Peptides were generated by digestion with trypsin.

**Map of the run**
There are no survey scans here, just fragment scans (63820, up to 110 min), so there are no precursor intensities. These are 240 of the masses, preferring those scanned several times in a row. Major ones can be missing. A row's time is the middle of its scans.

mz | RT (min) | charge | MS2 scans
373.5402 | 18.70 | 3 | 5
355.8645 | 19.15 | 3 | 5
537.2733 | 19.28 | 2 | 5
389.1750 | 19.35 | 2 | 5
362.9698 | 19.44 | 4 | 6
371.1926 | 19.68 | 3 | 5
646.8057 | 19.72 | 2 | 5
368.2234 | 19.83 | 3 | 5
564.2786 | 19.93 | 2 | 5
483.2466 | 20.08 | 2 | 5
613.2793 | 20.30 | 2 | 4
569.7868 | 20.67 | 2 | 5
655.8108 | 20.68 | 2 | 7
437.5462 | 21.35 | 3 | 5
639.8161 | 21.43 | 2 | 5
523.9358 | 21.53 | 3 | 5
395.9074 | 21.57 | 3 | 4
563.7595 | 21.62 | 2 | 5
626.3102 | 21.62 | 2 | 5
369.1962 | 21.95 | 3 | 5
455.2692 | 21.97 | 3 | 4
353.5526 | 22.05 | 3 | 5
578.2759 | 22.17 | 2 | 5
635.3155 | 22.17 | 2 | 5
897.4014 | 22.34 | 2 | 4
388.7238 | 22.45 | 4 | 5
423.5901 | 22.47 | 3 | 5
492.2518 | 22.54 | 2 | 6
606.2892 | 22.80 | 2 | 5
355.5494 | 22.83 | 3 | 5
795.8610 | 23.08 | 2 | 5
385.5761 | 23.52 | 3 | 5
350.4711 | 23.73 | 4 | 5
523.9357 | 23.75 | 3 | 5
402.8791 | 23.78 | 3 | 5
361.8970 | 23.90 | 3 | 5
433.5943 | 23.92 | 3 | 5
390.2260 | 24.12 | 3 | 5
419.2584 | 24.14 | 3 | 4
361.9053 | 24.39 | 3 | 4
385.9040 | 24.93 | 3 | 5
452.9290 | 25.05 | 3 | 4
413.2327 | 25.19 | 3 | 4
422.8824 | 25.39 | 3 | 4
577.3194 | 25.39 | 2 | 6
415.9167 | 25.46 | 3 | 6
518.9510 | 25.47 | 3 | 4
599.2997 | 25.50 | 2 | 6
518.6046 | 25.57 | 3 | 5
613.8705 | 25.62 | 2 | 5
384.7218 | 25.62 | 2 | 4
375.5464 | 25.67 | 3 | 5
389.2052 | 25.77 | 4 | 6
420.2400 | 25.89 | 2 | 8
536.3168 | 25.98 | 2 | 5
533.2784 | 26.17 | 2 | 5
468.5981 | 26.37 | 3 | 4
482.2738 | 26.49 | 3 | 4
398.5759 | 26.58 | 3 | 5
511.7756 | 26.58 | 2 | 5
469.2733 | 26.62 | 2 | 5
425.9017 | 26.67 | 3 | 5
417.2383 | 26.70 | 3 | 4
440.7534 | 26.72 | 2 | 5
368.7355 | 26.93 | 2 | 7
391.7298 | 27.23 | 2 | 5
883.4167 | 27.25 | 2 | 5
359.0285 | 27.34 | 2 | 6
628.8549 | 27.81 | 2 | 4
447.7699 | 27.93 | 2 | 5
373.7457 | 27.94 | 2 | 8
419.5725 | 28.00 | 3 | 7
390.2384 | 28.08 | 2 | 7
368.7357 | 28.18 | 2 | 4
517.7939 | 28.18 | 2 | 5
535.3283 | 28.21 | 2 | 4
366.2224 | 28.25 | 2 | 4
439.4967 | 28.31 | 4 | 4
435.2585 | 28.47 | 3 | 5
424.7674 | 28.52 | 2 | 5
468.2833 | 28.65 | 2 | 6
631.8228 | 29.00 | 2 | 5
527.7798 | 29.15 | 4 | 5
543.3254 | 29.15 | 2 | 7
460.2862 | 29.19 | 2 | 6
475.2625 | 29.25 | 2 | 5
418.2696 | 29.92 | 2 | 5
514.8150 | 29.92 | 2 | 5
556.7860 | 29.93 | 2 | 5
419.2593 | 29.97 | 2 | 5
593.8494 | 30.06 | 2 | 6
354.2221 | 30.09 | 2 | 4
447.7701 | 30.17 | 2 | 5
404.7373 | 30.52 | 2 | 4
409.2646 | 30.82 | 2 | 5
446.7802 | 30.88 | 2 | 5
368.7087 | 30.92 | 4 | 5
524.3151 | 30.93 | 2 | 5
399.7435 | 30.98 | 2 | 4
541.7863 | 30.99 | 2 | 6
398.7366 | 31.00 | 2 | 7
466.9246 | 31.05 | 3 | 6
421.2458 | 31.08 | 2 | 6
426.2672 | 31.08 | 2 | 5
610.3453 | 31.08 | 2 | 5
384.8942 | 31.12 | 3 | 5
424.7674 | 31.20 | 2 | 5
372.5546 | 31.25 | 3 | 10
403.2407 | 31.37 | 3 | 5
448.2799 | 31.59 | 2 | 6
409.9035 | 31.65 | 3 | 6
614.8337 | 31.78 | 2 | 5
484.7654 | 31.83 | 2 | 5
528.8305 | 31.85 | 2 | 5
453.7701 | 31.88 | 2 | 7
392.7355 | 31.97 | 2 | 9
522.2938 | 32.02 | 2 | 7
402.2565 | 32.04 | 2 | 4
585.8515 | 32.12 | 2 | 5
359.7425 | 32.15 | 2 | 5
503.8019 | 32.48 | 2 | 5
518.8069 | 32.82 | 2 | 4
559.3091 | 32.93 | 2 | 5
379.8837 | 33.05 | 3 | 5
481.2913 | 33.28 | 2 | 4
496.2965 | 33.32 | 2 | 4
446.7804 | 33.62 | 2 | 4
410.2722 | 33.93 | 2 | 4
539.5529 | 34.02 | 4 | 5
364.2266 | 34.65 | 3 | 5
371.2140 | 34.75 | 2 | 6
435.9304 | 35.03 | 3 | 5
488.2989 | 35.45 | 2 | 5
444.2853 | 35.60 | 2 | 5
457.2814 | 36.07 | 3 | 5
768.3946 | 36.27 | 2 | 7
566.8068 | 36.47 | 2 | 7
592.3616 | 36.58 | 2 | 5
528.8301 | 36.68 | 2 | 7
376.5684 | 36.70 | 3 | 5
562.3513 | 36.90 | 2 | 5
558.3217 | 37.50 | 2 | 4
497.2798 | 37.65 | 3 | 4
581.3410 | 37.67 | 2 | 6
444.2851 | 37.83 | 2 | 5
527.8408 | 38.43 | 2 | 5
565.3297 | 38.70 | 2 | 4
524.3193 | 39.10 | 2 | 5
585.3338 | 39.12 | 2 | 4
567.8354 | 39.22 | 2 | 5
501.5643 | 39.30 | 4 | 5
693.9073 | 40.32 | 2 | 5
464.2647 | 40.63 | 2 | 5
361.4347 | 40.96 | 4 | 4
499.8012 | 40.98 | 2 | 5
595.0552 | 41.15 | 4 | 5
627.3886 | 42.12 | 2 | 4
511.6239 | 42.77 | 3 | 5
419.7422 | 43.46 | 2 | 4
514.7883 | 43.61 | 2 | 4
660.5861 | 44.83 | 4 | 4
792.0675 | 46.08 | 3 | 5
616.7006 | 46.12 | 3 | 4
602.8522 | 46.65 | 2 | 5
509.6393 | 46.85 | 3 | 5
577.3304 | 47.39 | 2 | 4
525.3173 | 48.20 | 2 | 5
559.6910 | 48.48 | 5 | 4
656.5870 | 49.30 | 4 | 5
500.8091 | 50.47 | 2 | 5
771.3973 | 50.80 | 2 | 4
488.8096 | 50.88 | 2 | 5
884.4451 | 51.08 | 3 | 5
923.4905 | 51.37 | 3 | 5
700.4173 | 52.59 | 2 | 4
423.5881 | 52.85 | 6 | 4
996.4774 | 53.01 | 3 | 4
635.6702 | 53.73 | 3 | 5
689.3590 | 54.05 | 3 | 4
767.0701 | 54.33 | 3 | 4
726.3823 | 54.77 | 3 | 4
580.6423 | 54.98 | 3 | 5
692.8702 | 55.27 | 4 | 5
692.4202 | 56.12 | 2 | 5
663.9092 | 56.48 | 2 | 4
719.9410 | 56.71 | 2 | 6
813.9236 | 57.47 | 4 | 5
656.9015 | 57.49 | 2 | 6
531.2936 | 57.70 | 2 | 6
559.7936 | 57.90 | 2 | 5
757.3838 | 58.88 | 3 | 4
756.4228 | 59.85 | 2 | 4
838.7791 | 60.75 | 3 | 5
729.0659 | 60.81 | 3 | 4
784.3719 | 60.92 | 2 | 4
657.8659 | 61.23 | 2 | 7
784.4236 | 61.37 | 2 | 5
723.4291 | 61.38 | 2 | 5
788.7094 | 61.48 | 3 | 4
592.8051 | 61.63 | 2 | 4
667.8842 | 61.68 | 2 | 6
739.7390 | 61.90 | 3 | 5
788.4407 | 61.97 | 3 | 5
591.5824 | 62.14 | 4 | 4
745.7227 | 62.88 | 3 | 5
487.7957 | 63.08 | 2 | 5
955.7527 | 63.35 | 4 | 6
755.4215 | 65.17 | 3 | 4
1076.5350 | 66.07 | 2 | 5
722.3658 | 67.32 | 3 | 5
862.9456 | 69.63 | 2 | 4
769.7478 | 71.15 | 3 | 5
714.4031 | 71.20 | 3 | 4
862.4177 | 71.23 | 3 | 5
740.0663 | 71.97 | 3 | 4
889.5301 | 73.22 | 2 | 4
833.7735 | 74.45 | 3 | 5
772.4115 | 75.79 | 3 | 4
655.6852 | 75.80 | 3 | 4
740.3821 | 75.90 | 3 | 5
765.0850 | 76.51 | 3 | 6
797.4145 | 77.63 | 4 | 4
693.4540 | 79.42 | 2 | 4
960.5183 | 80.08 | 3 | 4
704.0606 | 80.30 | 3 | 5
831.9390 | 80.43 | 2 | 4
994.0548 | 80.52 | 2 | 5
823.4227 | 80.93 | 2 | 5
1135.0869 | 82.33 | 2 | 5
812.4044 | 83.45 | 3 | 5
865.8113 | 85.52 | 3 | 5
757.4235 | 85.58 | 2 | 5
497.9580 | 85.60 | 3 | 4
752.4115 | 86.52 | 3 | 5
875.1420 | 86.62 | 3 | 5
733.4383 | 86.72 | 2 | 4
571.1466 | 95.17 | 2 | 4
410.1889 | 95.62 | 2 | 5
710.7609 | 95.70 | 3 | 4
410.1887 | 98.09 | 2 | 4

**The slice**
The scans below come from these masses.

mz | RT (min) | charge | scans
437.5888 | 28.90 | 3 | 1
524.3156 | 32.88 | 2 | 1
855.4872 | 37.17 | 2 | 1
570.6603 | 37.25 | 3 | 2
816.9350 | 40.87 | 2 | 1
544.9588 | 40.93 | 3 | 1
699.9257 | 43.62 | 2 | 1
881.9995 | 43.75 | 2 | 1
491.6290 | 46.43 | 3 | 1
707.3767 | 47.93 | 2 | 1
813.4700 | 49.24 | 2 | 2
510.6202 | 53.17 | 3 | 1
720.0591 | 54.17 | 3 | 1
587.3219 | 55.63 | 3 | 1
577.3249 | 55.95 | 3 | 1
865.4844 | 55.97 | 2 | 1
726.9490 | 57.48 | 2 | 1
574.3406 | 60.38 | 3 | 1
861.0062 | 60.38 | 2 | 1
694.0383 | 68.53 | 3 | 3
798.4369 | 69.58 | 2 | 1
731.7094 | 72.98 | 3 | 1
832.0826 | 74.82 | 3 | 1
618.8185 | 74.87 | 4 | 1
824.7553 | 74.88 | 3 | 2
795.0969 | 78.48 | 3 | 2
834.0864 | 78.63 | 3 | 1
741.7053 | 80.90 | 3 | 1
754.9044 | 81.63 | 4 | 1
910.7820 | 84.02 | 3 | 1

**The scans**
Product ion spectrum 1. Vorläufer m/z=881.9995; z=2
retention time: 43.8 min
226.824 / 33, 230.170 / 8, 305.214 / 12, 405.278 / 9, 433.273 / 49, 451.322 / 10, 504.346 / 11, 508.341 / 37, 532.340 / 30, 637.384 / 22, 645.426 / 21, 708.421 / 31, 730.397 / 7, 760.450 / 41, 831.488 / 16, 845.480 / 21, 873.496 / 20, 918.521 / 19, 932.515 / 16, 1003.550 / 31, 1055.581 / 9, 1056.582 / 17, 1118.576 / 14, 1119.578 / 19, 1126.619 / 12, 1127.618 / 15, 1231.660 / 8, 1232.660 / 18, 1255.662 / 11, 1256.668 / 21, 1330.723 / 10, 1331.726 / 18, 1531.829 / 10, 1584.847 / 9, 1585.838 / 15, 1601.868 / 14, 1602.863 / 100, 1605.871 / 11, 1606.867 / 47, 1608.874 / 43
Candidate peptides:
1) [TMTpro]-QVIDASHAEGK[TMTpro]	99%
Ion assignments:
tag ion	305.214
a1	405.278
b1	433.273
y1	451.322
a2	504.346
y2	508.341
b2	532.340
y3	637.384
b3	645.426
y4	708.421
b4	760.450
b5	831.488
y5	845.480
parent-NH3(2+)	873.496
b6	918.521
y6	932.515
y7	1003.550
b7	1055.581
y8	1118.576
y8 13C	1119.578
b8	1126.619
b8 13C	1127.618
y9	1231.660
b9	1255.662
y10	1330.723

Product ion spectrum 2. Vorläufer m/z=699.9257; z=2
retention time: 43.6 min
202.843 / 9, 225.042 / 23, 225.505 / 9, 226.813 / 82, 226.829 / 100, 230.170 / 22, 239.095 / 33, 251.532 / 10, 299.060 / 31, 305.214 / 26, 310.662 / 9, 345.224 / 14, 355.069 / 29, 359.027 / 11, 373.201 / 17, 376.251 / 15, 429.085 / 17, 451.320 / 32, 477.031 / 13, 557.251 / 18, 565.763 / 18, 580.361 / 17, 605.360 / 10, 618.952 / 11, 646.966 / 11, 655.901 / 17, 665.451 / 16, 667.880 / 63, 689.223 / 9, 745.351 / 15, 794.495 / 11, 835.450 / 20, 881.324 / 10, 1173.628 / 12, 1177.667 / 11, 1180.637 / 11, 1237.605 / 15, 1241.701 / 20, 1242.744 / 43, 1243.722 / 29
Candidate peptides:
1) [TMTpro]-ATQETIK[TMTpro]	65%
Ion assignments:
tag ion	305.214
b1	376.251
y1	451.320
b3	605.360
y3	665.451
y4	794.495
b5	835.450

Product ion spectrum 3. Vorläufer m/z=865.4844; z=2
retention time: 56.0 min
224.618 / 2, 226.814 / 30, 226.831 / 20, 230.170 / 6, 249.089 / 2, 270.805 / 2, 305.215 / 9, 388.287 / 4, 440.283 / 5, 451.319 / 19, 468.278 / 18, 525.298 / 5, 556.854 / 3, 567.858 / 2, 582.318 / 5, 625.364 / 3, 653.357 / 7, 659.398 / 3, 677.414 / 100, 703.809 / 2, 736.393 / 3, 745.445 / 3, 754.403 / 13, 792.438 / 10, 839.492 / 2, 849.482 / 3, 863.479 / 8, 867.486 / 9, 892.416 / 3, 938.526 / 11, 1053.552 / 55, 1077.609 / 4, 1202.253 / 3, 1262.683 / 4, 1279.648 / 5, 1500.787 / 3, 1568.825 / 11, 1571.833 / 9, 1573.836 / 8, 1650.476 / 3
Candidate peptides:
1) [TMTpro]-YGGATLADPEK[TMTpro]	99%
Ion assignments:
tag ion	305.215
a1	440.283
y1	451.319
b1	468.278
b2	525.298
b3	582.318
a4	625.364
b4	653.357
y3-H2O	659.398
y3	677.414
b5-H2O	736.393
b5	754.403
y4	792.438
a6	839.492
b6-H2O	849.482
y5	863.479
b6	867.486
b7	938.526
b8	1053.552
y7	1077.609
y10	1262.683
b10	1279.648

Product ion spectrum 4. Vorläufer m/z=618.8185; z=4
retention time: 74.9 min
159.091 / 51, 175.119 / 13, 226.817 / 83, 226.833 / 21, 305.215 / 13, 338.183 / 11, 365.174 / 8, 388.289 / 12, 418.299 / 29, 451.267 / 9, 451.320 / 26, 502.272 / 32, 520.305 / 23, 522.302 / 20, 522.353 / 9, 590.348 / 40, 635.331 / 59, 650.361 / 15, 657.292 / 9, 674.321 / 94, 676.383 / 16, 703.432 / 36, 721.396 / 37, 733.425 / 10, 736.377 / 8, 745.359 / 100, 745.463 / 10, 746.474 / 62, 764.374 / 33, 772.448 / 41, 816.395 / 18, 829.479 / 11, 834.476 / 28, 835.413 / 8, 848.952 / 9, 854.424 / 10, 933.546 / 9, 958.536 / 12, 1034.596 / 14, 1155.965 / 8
Candidate peptides:
1) [TMTpro]-TNDEAGDGTTTATVLAQAIYR	99%
Ion assignments:
y1	175.119
tag ion	305.215
y2	338.183
y3	451.267
b2	520.305
y4	522.302
b3	635.331
y5	650.361
y6	721.396
a4	736.377
b4	764.374
y7	834.476
b5	835.413
y8	933.546
y9	1034.596

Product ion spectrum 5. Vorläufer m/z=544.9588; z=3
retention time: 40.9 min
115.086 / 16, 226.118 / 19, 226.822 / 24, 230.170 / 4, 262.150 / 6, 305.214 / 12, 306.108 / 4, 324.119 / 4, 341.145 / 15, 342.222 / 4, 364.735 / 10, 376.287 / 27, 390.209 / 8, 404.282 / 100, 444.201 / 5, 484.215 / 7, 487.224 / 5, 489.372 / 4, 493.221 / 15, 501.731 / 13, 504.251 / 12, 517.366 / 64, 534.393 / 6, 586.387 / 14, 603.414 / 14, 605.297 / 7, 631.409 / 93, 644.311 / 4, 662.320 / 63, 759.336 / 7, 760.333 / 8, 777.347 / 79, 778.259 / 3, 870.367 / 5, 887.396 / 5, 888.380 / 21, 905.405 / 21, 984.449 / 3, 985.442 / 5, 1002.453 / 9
Candidate peptides:
1) [TMTpro]-VINPQDGTNQSR	99%
Ion assignments:
int(PQ)	226.118
y2	262.150
tag ion	305.214
int(PQD)	341.145
a1	376.287
y3	390.209
b1	404.282
y8-H2O(2+)	444.201
y4-NH3	487.224
a2	489.372
y9-NH3(2+)	493.221
y9(2+)	501.731
y4	504.251
b2	517.366
a3	603.414
y5	605.297
b3	631.409
y6-H2O	644.311
y6	662.320
y7-H2O	759.336
y7	777.347
y8-H2O	887.396
y8-NH3	888.380
y8	905.405
y9-H2O	984.449
y9	1002.453

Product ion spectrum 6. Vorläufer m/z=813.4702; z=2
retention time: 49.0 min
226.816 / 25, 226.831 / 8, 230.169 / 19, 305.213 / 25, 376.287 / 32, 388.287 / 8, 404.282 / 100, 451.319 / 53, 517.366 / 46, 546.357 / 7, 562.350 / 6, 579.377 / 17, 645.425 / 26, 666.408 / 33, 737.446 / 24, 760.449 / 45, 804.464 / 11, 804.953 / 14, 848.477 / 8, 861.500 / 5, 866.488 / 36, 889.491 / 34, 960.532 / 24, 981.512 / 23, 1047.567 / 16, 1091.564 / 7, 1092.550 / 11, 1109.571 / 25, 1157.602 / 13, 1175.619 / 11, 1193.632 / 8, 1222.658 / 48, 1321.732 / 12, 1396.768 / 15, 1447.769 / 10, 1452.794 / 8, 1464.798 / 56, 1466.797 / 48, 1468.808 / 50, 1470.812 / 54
Candidate peptides:
1) [TMTpro]-VIQDEASQK[TMTpro]	99%
Ion assignments:
tag ion	305.213
a1	376.287
b1	404.282
y1	451.319
b2	517.366
y2-NH3	562.350
y2	579.377
b3	645.425
y3	666.408
y4	737.446
b4	760.449
parent-H2O(2+)	804.464
parent-NH3(2+)	804.953
y5-H2O	848.477
a5	861.500
y5	866.488
b5	889.491
b6	960.532
y6	981.512
b7	1047.567
y7-H2O	1091.564
y7-NH3	1092.550
y7	1109.571
b8-H2O	1157.602
b8	1175.619
y8	1222.658

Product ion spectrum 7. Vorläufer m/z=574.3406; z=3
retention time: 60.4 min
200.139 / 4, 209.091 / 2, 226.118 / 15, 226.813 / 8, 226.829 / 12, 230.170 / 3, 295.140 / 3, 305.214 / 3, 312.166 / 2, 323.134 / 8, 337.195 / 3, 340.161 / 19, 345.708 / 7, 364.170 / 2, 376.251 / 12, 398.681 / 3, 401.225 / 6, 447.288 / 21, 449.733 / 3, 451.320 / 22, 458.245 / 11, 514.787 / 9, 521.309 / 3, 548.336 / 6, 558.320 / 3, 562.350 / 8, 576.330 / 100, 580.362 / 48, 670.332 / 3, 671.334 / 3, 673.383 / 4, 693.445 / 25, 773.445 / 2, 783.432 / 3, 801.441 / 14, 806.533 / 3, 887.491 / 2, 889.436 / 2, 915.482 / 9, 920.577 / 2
Candidate peptides:
1) [TMTpro]-AAEPQNLIEK[TMTpro]	99%
Ion assignments:
int(PQ)	226.118
tag ion	305.214
int(PQN)	340.161
b1	376.251
b2	447.288
y1	451.320
a3	548.336
b3-H2O	558.320
y2-H2O	562.350
b3	576.330
y2	580.362
b4	673.383
y3	693.445
a5	773.445
b5-H2O	783.432
b5	801.441
y4	806.533
a6	887.491
b6	915.482
y5	920.577

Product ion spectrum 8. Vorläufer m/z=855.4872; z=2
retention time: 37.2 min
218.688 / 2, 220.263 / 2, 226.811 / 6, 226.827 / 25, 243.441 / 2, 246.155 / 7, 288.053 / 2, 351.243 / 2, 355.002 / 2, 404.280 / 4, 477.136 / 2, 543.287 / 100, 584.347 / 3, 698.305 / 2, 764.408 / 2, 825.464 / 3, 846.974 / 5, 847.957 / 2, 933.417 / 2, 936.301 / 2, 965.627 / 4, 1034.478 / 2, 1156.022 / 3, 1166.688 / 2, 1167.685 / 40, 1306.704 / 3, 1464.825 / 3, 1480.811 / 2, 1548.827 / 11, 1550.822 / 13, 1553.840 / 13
Candidate peptides:
1) [TMTpro]-VK[TMTpro]ESDPAEAR	90%
Ion assignments:
y2	246.155
b1	404.280
y5	543.287
b5(2+)	584.347
int(K[TMTpro]ESD)	764.408
parent-NH3(2+)	846.974
b3	965.627
b5	1167.685
b8	1464.825

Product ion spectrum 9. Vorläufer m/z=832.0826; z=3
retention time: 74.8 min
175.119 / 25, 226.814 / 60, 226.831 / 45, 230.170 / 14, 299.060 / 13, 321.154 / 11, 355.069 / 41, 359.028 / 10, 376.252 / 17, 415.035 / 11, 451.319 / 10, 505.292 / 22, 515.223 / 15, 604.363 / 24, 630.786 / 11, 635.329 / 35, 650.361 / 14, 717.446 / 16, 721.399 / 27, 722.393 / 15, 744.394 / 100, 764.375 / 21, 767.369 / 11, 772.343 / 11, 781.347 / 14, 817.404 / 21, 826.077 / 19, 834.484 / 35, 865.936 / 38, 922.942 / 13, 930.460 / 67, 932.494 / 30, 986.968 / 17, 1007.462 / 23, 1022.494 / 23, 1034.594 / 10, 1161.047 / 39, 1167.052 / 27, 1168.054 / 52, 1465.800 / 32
Candidate peptides:
1) [TMTpro]-TNDEAGDGTTTATVLAQAIYR with a sodium ion in place of a proton (+21.982 Da) (unlocalised)	40%
Ion assignments:
y1	175.119
y2-NH3	321.154
b3	635.329
y5	650.361
y6	721.399
b4	764.375
b5-H2O	817.404
parent-H2O(3+)	826.077
y7	834.484
y17(2+)	865.936
y18(2+)	930.460
y9	1034.594
y14	1465.800

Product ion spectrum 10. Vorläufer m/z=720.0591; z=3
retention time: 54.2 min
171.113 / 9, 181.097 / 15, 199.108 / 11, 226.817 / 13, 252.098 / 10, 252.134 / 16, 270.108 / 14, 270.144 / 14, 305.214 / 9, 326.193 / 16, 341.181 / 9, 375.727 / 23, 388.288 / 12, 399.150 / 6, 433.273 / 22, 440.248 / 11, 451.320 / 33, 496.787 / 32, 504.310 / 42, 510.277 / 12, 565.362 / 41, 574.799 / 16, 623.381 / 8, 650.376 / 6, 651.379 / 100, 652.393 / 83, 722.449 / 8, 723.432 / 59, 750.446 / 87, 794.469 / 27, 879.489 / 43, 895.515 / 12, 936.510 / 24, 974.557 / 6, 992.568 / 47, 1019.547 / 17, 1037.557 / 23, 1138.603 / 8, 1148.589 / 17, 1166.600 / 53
Candidate peptides:
1) [TMTpro]-QAFVEGTEPTAASNK[TMTpro]	99%
Ion assignments:
int(PT-CO)	171.113
int(PT-H2O)	181.097
int(PT)	199.108
int(PTA-H2O)	252.134
int(PTA)	270.144
tag ion	305.214
int(PTAA)	341.181
b1	433.273
y1	451.320
y7(2+)	496.787
b2	504.310
y2	565.362
a3	623.381
b3	651.379
y3	652.393
a4	722.449
y4	723.432
b4	750.446
y5	794.469
b5	879.489
y6	895.515
b6	936.510
y7-H2O	974.557
y7	992.568
b7-H2O	1019.547
b7	1037.557
a8	1138.603
b8-H2O	1148.589
b8	1166.600

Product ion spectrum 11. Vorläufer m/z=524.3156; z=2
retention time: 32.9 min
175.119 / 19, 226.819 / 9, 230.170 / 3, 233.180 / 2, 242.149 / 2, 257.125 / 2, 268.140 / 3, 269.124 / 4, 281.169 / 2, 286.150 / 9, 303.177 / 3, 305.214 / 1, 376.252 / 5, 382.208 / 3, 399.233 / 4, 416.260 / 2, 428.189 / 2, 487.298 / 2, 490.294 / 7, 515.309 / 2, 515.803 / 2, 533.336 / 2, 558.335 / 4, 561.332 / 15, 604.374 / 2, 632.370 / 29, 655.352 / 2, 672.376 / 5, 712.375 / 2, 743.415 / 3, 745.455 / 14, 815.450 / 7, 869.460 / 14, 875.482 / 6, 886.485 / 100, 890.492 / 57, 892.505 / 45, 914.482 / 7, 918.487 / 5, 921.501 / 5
Candidate peptides:
1) [TMTpro]-ANAALQR	95%
Ion assignments:
y1	175.119
int(NAA)	257.125
y2-NH3	286.150
y2	303.177
tag ion	305.214
b1	376.252
y3-NH3	399.233
y3	416.260
y4	487.298
b2	490.294
parent-H2O(2+)	515.309
parent-NH3(2+)	515.803
a3	533.336
y5	558.335
b3	561.332
a4	604.374
b4	632.370
y6-NH3	655.352
y6	672.376
b5	745.455

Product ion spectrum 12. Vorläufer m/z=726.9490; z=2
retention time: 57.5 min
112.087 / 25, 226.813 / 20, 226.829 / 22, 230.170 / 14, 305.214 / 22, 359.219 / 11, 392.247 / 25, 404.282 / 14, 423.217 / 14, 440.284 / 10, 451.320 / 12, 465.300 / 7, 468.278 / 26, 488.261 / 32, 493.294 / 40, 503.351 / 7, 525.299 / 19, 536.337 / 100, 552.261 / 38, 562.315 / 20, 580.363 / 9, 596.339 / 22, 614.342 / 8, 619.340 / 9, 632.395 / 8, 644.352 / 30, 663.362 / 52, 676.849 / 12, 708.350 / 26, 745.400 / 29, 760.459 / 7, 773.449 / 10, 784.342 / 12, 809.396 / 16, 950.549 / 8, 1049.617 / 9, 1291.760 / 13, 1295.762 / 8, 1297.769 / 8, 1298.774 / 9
Candidate peptides:
1) [TMTpro]-VVEQIEK[TMTpro]	90%
Ion assignments:
tag ion	305.214
b1	404.282
y1	451.320
b2	503.351
y2	580.363
b3	632.395
b4	760.459
y5	950.549
y6	1049.617

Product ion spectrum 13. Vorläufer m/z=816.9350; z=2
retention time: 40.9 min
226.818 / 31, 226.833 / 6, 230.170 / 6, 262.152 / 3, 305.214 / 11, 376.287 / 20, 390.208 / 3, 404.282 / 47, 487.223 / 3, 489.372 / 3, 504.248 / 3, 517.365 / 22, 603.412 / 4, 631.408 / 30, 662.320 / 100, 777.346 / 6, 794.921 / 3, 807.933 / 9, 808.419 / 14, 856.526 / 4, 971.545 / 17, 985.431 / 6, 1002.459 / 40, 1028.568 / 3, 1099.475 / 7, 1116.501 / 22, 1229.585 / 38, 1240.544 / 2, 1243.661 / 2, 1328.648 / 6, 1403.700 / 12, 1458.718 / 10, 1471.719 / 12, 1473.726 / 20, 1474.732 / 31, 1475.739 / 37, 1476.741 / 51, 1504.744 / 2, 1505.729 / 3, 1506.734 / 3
Same neutral mass as scan 5, in a different charge state and at about the same time. The peaks in common include that scan's b2, b3, y2, y3, y4, y6, y7 and y9.
Candidate peptides:
1) [TMTpro]-VINPQDGTNQSR	99%
Ion assignments:
y2	262.152
tag ion	305.214
a1	376.287
y3	390.208
b1	404.282
y4-NH3	487.223
a2	489.372
y4	504.248
b2	517.365
a3	603.412
b3	631.408
y6	662.320
y7	777.346
parent-H2O(2+)	807.933
parent-NH3(2+)	808.419
b5	856.526
b6	971.545
y9-NH3	985.431
y9	1002.459
b7	1028.568
y10-NH3	1099.475
y10	1116.501
y11	1229.585
b9	1243.661

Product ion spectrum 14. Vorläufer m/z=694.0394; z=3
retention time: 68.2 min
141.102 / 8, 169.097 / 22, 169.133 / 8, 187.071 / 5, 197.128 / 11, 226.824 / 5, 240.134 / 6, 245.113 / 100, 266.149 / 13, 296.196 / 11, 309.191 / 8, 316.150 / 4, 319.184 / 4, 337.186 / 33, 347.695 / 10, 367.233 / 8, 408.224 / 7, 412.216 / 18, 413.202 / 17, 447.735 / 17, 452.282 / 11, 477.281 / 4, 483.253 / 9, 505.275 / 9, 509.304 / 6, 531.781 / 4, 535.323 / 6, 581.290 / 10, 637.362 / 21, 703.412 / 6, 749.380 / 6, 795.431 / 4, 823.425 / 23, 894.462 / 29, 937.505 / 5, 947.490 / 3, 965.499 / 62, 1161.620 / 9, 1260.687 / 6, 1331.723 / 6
Candidate peptides:
1) [TMTpro]-FGQGEAAPVVAPAPAPAPE	99%
Ion assignments:
int(AP-CO)	141.102
int(AP)	169.097
int(PV-CO)	169.133
int(GE)	187.071
int(PV)	197.128
int(AAP)	240.134
y2	245.113
int(PAP)	266.149
int(PVV)	296.196
y3	316.150
int(APAP)	337.186
int(APVV)	367.233
y4	413.202
b1	452.282
int(PAPAPA)	505.275
b2	509.304
int(PVVAPA)	535.323
y6	581.290
b3	637.362
y8	749.380
a5	795.431
b5	823.425
b6	894.462
a7	937.505
b7-H2O	947.490
b7	965.499
b9	1161.620
b10	1260.687
b11	1331.723

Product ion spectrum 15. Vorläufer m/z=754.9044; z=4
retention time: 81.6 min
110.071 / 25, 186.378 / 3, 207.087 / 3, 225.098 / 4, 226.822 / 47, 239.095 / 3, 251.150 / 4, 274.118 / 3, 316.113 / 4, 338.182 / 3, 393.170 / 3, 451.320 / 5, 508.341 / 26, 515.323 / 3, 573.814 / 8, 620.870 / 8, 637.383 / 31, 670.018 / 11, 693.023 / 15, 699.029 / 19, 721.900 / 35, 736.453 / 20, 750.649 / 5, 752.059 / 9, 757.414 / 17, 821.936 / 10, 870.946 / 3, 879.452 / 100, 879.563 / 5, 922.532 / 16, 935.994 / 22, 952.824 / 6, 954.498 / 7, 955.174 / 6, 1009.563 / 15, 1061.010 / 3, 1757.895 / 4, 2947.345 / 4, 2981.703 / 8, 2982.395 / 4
Candidate peptides:
1) [TMTpro]-ARPQQILESDAEDIHSWVEGK[TMTpro]	99%
Ion assignments:
imm. H	110.071
int(HS-H2O)	207.087
int(HS)	225.098
int(IH)	251.150
int(SW)	274.118
int(DAE)	316.113
int(IHS)	338.182
y1	451.320
y2	508.341
b2-NH3	515.323
y7(2+)	573.814
b8(2+)	620.870
y3	637.383
b15(3+)	670.018
b16(3+)	699.029
b10(2+)	721.900
y4	736.453
parent-NH3(4+)	750.649
b11(2+)	757.414
b12(2+)	821.936
b13-NH3(2+)	870.946
b13(2+)	879.452
y5	922.532
b14(2+)	935.994
y6	1009.563
b13	1757.895

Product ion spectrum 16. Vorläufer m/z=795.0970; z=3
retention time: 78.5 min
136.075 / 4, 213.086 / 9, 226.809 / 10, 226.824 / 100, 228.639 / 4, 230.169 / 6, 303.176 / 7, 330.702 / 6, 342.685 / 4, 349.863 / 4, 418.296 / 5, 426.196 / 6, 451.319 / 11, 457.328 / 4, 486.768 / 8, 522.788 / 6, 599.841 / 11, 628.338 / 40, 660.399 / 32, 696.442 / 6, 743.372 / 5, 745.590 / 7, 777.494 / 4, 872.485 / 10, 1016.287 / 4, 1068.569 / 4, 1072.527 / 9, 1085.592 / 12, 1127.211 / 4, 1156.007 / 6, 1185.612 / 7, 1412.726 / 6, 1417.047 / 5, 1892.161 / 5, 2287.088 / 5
Candidate peptides:
1) [TMTpro]-LNQPDVNILTVEDPVEQR	99%
Ion assignments:
y2	303.176
b1	418.296
int(PDVN)	426.196
y5	628.338
b3	660.399
y6	743.372
b5	872.485
b7-NH3	1068.569
y9	1072.527
b7	1085.592
y10	1185.612
y12	1412.726

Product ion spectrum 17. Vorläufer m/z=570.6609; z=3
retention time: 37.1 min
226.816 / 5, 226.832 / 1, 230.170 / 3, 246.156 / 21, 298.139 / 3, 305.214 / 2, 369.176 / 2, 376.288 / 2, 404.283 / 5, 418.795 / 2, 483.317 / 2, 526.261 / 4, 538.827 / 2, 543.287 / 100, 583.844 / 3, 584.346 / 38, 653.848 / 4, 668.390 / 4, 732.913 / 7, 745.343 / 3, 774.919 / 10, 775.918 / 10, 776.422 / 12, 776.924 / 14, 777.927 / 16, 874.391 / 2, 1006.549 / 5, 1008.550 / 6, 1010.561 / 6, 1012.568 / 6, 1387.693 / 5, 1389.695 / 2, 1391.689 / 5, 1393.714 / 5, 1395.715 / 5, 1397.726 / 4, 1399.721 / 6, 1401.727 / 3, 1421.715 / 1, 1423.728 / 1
Same neutral mass as scan 8, in a different charge state and at about the same time. Recurring here: scan 8's b1, b5(2+), y2 and y5.
Candidate peptides:
1) [TMTpro]-VK[TMTpro]ESDPAEAR	99%
Ion assignments:
y2	246.156
int(PAE)	298.139
tag ion	305.214
int(PAEA)	369.176
a1	376.288
b1	404.283
b2(2+)	418.795
b3(2+)	483.317
y5-NH3	526.261
y5	543.287
b5(2+)	584.346
y9(2+)	653.848
b7(2+)	668.390
b8(2+)	732.913
y7	745.343
y8	874.391

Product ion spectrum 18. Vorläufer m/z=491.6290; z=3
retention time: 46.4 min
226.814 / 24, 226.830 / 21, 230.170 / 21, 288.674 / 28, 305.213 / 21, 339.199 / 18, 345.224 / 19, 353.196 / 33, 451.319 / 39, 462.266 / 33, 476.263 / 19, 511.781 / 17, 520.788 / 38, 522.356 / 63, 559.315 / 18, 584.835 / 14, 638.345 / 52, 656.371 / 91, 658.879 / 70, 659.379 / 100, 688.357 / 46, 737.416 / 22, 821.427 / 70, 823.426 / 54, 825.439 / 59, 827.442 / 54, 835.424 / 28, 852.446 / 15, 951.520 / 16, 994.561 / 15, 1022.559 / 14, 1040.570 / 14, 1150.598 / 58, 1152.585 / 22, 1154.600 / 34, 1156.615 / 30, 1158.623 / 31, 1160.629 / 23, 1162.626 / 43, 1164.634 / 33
Candidate peptides:
1) [TMTpro]-RDEFVAK[TMTpro]	99%
Ion assignments:
b2(2+)	288.674
tag ion	305.213
b3(2+)	353.196
y1	451.319
b5(2+)	476.263
b6(2+)	511.781
y2	522.356
b2-NH3	559.315
b3-NH3	688.357
b4-NH3	835.424
b4	852.446
b5	951.520
y6-H2O	994.561
b6	1022.559

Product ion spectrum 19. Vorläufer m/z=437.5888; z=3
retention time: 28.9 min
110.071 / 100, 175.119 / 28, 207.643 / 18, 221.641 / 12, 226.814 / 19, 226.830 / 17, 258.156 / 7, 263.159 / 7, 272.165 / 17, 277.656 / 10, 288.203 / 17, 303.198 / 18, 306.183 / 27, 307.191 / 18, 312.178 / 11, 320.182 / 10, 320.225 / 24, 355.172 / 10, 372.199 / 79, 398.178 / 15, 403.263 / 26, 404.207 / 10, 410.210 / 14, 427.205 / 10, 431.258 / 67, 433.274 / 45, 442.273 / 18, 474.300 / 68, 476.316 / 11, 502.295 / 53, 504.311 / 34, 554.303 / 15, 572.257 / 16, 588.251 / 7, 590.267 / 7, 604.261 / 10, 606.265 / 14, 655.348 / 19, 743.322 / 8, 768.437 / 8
Candidate peptides:
1) [TMTpro]-HTLTHEIR	99%
Ion assignments:
imm. H	110.071
y1	175.119
b1(2+)	221.641
b2-H2O(2+)	263.159
b2(2+)	272.165
y4(2+)	277.656
y2	288.203
b1	442.273
y4	554.303
y5	655.348
y6	768.437

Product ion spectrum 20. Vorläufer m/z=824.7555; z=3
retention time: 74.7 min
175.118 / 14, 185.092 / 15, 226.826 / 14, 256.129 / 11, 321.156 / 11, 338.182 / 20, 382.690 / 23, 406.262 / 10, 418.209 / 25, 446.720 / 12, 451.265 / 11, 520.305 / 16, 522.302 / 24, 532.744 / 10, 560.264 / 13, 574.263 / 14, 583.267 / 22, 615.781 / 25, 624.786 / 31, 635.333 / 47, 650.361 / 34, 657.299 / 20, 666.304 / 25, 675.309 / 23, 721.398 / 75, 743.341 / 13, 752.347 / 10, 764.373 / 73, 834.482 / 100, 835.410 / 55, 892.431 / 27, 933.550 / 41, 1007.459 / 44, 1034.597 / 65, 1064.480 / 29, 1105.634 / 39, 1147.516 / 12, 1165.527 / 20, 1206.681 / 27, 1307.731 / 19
The same neutral mass as scan 4, in a different charge state and at about the same time. Recurring here: that scan's y2, y3, y4, y5, y6, y7, y8 and y9.
Candidate peptides:
1) [TMTpro]-TNDEAGDGTTTATVLAQAIYR	99%
Ion assignments:
y1	175.118
y2-NH3	321.156
y2	338.182
b1	406.262
y3	451.265
b2	520.305
y4	522.302
b3	635.333
y5	650.361
y6	721.398
b4	764.373
y7	834.482
b5	835.410
b6	892.431
y8	933.550
b7	1007.459
y9	1034.597
b8	1064.480
y10	1105.634
b9-H2O	1147.516
b9	1165.527
y11	1206.681
y12	1307.731

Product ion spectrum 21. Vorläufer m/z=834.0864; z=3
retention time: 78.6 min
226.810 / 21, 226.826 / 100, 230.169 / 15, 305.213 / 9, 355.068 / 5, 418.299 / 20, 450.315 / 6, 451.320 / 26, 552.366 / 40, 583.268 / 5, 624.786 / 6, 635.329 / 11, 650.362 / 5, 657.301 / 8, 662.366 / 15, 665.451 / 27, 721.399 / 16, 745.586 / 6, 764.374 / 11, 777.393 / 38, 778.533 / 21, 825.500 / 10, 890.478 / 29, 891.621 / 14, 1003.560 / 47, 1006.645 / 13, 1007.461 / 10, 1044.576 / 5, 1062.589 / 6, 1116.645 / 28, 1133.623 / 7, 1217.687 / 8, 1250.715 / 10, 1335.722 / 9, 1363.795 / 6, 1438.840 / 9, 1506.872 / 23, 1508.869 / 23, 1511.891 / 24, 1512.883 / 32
Candidate peptides:
1) [TMTpro]-TNDEAGDGTTTAT[Formyl]VLAQAIYR	40%
Ion assignments:
tag ion	305.213
b3	635.329
y5	650.362
y6	721.399
b4	764.374
b7	1007.461
y9-H2O	1044.576
y9	1062.589
y10	1133.623
y12	1335.722

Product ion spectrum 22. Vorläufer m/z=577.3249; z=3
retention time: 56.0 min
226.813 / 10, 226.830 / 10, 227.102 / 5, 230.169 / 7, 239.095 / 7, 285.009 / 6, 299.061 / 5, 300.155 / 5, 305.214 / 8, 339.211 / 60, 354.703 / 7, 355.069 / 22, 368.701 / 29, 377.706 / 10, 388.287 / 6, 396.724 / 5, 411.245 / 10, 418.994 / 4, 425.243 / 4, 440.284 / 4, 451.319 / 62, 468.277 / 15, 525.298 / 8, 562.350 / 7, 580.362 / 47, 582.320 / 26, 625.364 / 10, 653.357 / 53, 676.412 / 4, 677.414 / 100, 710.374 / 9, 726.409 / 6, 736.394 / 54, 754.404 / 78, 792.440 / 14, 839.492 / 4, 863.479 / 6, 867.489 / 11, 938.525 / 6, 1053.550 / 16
Same neutral mass as scan 3, in a different charge state and at about the same time. The peaks in common include that scan's b5, b6, b7, b8, y1, y3, y4 and y5.
Candidate peptides:
1) [TMTpro]-YGGATLADPEK[TMTpro]	99%
Ion assignments:
int(PE)	227.102
int(LAD)	300.155
tag ion	305.214
y3(2+)	339.211
y4(2+)	396.724
a1	440.284
y1	451.319
b1	468.277
b2	525.298
y2-H2O	562.350
y2	580.362
b3	582.320
a4	625.364
b4	653.357
y3	677.414
a5	726.409
b5-H2O	736.394
b5	754.404
y4	792.440
a6	839.492
y5	863.479
b6	867.489
b7	938.525
b8	1053.550

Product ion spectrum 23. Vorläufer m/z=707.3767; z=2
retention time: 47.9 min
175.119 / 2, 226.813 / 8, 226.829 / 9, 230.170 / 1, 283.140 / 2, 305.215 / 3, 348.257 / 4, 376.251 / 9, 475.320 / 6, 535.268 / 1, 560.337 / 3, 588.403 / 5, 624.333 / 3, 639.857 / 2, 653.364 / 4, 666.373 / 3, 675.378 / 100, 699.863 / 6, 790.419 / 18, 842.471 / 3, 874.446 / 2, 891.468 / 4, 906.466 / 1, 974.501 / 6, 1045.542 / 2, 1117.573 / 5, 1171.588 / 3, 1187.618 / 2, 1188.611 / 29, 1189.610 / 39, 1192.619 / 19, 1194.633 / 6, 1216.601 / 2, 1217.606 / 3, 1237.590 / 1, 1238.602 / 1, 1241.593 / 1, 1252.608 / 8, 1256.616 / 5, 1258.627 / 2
Candidate peptides:
1) [TMTpro]-AM[Oxidation]TPANYIGR	90%
Ion assignments:
y1	175.119
tag ion	305.215
a1	348.257
b1	376.251
b3-CH4SO	560.337
b3	624.333
parent-CH4SO(2+)	675.378
y7	790.419
b6-CH4SO	842.471
y8-NH3	874.446
y8	891.468
b6	906.466
y9-CH4SO	974.501

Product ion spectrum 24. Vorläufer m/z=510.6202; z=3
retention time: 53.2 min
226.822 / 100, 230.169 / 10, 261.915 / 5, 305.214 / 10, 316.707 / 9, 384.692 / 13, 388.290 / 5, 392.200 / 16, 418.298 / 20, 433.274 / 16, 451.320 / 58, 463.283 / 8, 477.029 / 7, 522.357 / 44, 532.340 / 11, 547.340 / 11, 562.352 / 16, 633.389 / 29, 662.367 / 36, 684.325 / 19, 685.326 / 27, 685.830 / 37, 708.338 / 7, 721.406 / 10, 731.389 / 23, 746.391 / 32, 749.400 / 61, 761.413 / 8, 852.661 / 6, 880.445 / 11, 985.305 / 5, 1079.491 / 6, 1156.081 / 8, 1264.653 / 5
Candidate peptides:
1) [TMTpro]-IEDSMQAK[TMTpro]	99%
Ion assignments:
tag ion	305.214
b1	418.298
y1	451.320
y2	522.357
b2	547.340
y3-NH3	633.389
b3	662.367
a4	721.406
b4-H2O	731.389
b4	749.400
b5	880.445

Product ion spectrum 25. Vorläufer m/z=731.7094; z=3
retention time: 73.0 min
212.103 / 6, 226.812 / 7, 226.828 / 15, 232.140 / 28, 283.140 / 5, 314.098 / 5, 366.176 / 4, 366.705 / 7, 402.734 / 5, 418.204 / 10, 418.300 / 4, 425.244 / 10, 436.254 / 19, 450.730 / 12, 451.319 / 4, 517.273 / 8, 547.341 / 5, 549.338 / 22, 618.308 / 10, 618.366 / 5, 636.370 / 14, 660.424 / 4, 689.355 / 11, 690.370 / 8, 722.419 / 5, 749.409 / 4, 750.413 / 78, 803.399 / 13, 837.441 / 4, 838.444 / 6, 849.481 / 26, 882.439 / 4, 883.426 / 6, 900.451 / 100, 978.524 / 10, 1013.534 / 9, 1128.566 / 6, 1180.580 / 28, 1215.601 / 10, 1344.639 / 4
Candidate peptides:
1) [TMTpro]-MLSNVESDLPNATVADGR	99%
Ion assignments:
int(PN)	212.103
y2	232.140
int(PNA)	283.140
y4	418.204
b1	436.254
y9(2+)	450.730
y5	517.273
b2	549.338
b3	636.370
y7	689.355
a4	722.419
b4	750.413
y8	803.399
b5	849.481
y9-H2O	882.439
y9-NH3	883.426
y9	900.451
b6	978.524
y10	1013.534
y11	1128.566
b8	1180.580
y12	1215.601
y13	1344.639

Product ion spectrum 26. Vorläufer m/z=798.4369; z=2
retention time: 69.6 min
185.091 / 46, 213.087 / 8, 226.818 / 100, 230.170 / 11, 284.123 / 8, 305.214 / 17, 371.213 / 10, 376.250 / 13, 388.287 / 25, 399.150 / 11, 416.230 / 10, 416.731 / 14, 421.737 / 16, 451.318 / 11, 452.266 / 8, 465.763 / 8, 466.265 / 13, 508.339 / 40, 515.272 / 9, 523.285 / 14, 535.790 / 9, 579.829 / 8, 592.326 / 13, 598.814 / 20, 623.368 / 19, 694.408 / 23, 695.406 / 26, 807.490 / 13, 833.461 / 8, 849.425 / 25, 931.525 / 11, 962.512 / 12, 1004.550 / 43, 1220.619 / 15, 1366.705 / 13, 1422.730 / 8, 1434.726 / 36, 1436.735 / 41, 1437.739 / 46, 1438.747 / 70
Candidate peptides:
1) [TMTpro]-ATDQEIFQAIR	90%
Ion assignments:
tag ion	305.214
b1	376.250
b3	592.326
b5	849.425
b6	962.512
y8	1004.550
y10	1220.619

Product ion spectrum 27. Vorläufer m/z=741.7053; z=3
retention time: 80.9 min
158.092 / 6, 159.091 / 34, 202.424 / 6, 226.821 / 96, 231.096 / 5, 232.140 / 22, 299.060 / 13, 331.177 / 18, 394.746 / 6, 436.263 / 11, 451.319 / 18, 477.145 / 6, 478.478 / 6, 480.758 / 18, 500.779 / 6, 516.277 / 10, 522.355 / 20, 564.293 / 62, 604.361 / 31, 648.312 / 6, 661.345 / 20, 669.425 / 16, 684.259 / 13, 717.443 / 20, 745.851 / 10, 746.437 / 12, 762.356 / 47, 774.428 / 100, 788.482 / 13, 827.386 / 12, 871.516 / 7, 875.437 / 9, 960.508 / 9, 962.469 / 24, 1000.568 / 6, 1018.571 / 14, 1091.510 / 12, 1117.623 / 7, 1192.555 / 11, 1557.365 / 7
Candidate peptides:
1) [TMTpro]-SGDPIWATESIGGMGLDGR	99%
Ion assignments:
y1-NH3	158.092
imm. W	159.091
int(TE)	231.096
y2	232.140
b3	564.293
y6	648.312
b4	661.345
a5	746.437
y8	762.356
b5	774.428
y9	875.437
b6	960.508
y10	962.469
y11	1091.510
y12	1192.555

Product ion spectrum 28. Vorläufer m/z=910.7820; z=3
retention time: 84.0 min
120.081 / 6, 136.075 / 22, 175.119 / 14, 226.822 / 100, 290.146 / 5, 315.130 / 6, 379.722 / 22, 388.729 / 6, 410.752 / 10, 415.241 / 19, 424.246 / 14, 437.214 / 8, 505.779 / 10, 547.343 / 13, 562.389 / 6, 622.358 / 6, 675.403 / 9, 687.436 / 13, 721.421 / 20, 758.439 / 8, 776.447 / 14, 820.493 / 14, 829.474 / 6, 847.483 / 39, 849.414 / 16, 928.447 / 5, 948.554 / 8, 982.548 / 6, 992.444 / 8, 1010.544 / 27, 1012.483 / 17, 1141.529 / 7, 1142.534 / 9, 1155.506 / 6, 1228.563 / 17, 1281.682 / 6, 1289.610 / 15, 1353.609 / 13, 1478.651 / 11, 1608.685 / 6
Candidate peptides:
1) [TMTpro]-EIQTAYLESYSEYGQNIFDR	99%
Ion assignments:
imm. F	120.081
imm. Y	136.075
y1	175.119
y2	290.146
y3	437.214
b2	547.343
b3	675.403
b4-H2O	758.439
b4	776.447
b5-H2O	829.474
b5	847.483
y7	849.414
a6	982.548
b6	1010.544
y8	1012.483
y9	1141.529
y9 13C	1142.534
y10	1228.563
y12	1478.651

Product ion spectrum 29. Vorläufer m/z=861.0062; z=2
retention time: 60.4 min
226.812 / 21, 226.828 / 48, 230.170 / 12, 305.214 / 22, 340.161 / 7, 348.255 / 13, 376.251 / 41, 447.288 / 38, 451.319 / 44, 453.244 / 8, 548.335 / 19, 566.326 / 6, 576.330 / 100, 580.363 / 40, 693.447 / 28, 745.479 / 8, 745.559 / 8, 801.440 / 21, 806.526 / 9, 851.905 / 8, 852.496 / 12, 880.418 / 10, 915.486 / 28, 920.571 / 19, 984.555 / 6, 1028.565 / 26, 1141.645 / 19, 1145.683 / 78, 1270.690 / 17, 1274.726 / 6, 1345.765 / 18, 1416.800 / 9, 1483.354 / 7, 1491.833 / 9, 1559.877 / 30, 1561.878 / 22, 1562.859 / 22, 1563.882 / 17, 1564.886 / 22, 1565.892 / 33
The same neutral mass as scan 7, at another charge and at about the same time. Recurring here: that scan's b3, b5, b6, y1, y2, y3, y4 and y5.
Candidate peptides:
1) [TMTpro]-AAEPQNLIEK[TMTpro]	99%
Ion assignments:
tag ion	305.214
int(PQN)	340.161
a1	348.255
b1	376.251
b2	447.288
y1	451.319
int(PQNL)	453.244
a3	548.335
int(PQNLI)	566.326
b3	576.330
y2	580.363
y3	693.447
b5	801.440
y4	806.526
parent-NH3(2+)	852.496
b6	915.486
y5	920.571
b7	1028.565
b8	1141.645
y7	1145.683
b9	1270.690
y8	1274.726
y9	1345.765

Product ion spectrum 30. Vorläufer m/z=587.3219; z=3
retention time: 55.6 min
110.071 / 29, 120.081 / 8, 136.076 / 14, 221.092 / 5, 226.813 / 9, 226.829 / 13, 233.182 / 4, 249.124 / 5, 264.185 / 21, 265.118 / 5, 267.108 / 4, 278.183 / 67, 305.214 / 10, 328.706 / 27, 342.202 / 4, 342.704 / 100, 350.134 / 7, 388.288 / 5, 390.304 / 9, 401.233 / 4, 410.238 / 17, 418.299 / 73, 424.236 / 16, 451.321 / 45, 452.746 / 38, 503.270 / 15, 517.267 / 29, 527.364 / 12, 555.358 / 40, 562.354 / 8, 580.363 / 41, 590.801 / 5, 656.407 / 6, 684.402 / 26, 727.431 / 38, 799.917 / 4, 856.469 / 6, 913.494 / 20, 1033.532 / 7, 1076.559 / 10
Candidate peptides:
1) [TMTpro]-LHEYGEFEK[TMTpro]	99%
Ion assignments:
imm. H	110.071
imm. F	120.081
imm. Y	136.076
int(YG)	221.092
int(HE)	267.108
b2(2+)	278.183
tag ion	305.214
b3(2+)	342.704
int(EYG)	350.134
a1	390.304
b1	418.299
b4(2+)	424.236
y1	451.321
b5(2+)	452.746
b6(2+)	517.267
a2	527.364
b2	555.358
y2-H2O	562.354
y2	580.363
b7(2+)	590.801
a3	656.407
b3	684.402
y3	727.431
y4	856.469
y5	913.494
b6	1033.532
y6	1076.559

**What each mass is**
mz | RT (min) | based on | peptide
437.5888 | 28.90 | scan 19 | [TMTpro]-HTLTHEIR
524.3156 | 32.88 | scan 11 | [TMTpro]-ANAALQR
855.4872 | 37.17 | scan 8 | [TMTpro]-VK[TMTpro]ESDPAEAR
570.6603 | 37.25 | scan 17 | [TMTpro]-VK[TMTpro]ESDPAEAR
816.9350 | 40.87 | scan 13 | [TMTpro]-VINPQDGTNQSR
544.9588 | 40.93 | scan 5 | [TMTpro]-VINPQDGTNQSR
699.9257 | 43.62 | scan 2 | [TMTpro]-ATQETIK[TMTpro] (uncertain)
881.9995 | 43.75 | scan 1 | [TMTpro]-QVIDASHAEGK[TMTpro]
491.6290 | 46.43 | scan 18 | [TMTpro]-RDEFVAK[TMTpro]
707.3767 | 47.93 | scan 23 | [TMTpro]-AM[Oxidation]TPANYIGR
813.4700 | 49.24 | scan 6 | [TMTpro]-VIQDEASQK[TMTpro]
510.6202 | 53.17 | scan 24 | [TMTpro]-IEDSMQAK[TMTpro]
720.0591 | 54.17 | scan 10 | [TMTpro]-QAFVEGTEPTAASNK[TMTpro]
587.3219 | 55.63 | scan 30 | [TMTpro]-LHEYGEFEK[TMTpro]
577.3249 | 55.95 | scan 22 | [TMTpro]-YGGATLADPEK[TMTpro]
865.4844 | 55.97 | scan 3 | [TMTpro]-YGGATLADPEK[TMTpro]
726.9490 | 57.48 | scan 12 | [TMTpro]-VVEQIEK[TMTpro]
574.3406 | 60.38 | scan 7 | [TMTpro]-AAEPQNLIEK[TMTpro]
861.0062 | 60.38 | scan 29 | [TMTpro]-AAEPQNLIEK[TMTpro]
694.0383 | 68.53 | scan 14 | [TMTpro]-FGQGEAAPVVAPAPAPAPE
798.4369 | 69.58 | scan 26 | [TMTpro]-ATDQEIFQAIR
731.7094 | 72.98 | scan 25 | [TMTpro]-MLSNVESDLPNATVADGR
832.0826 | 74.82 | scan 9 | [TMTpro]-TNDEAGDGTTTATVLAQAIYR, carrying a sodium ion in place of a proton (+21.982 Da) at an undetermined site (only a guess)
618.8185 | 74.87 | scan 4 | [TMTpro]-TNDEAGDGTTTATVLAQAIYR
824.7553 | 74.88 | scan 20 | [TMTpro]-TNDEAGDGTTTATVLAQAIYR
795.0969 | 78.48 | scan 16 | [TMTpro]-LNQPDVNILTVEDPVEQR
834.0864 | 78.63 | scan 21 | [TMTpro]-TNDEAGDGTTTAT[Formyl]VLAQAIYR (only a guess)
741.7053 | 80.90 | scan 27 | [TMTpro]-SGDPIWATESIGGMGLDGR
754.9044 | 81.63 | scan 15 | [TMTpro]-ARPQQILESDAEDIHSWVEGK[TMTpro]
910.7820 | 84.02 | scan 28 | [TMTpro]-EIQTAYLESYSEYGQNIFDR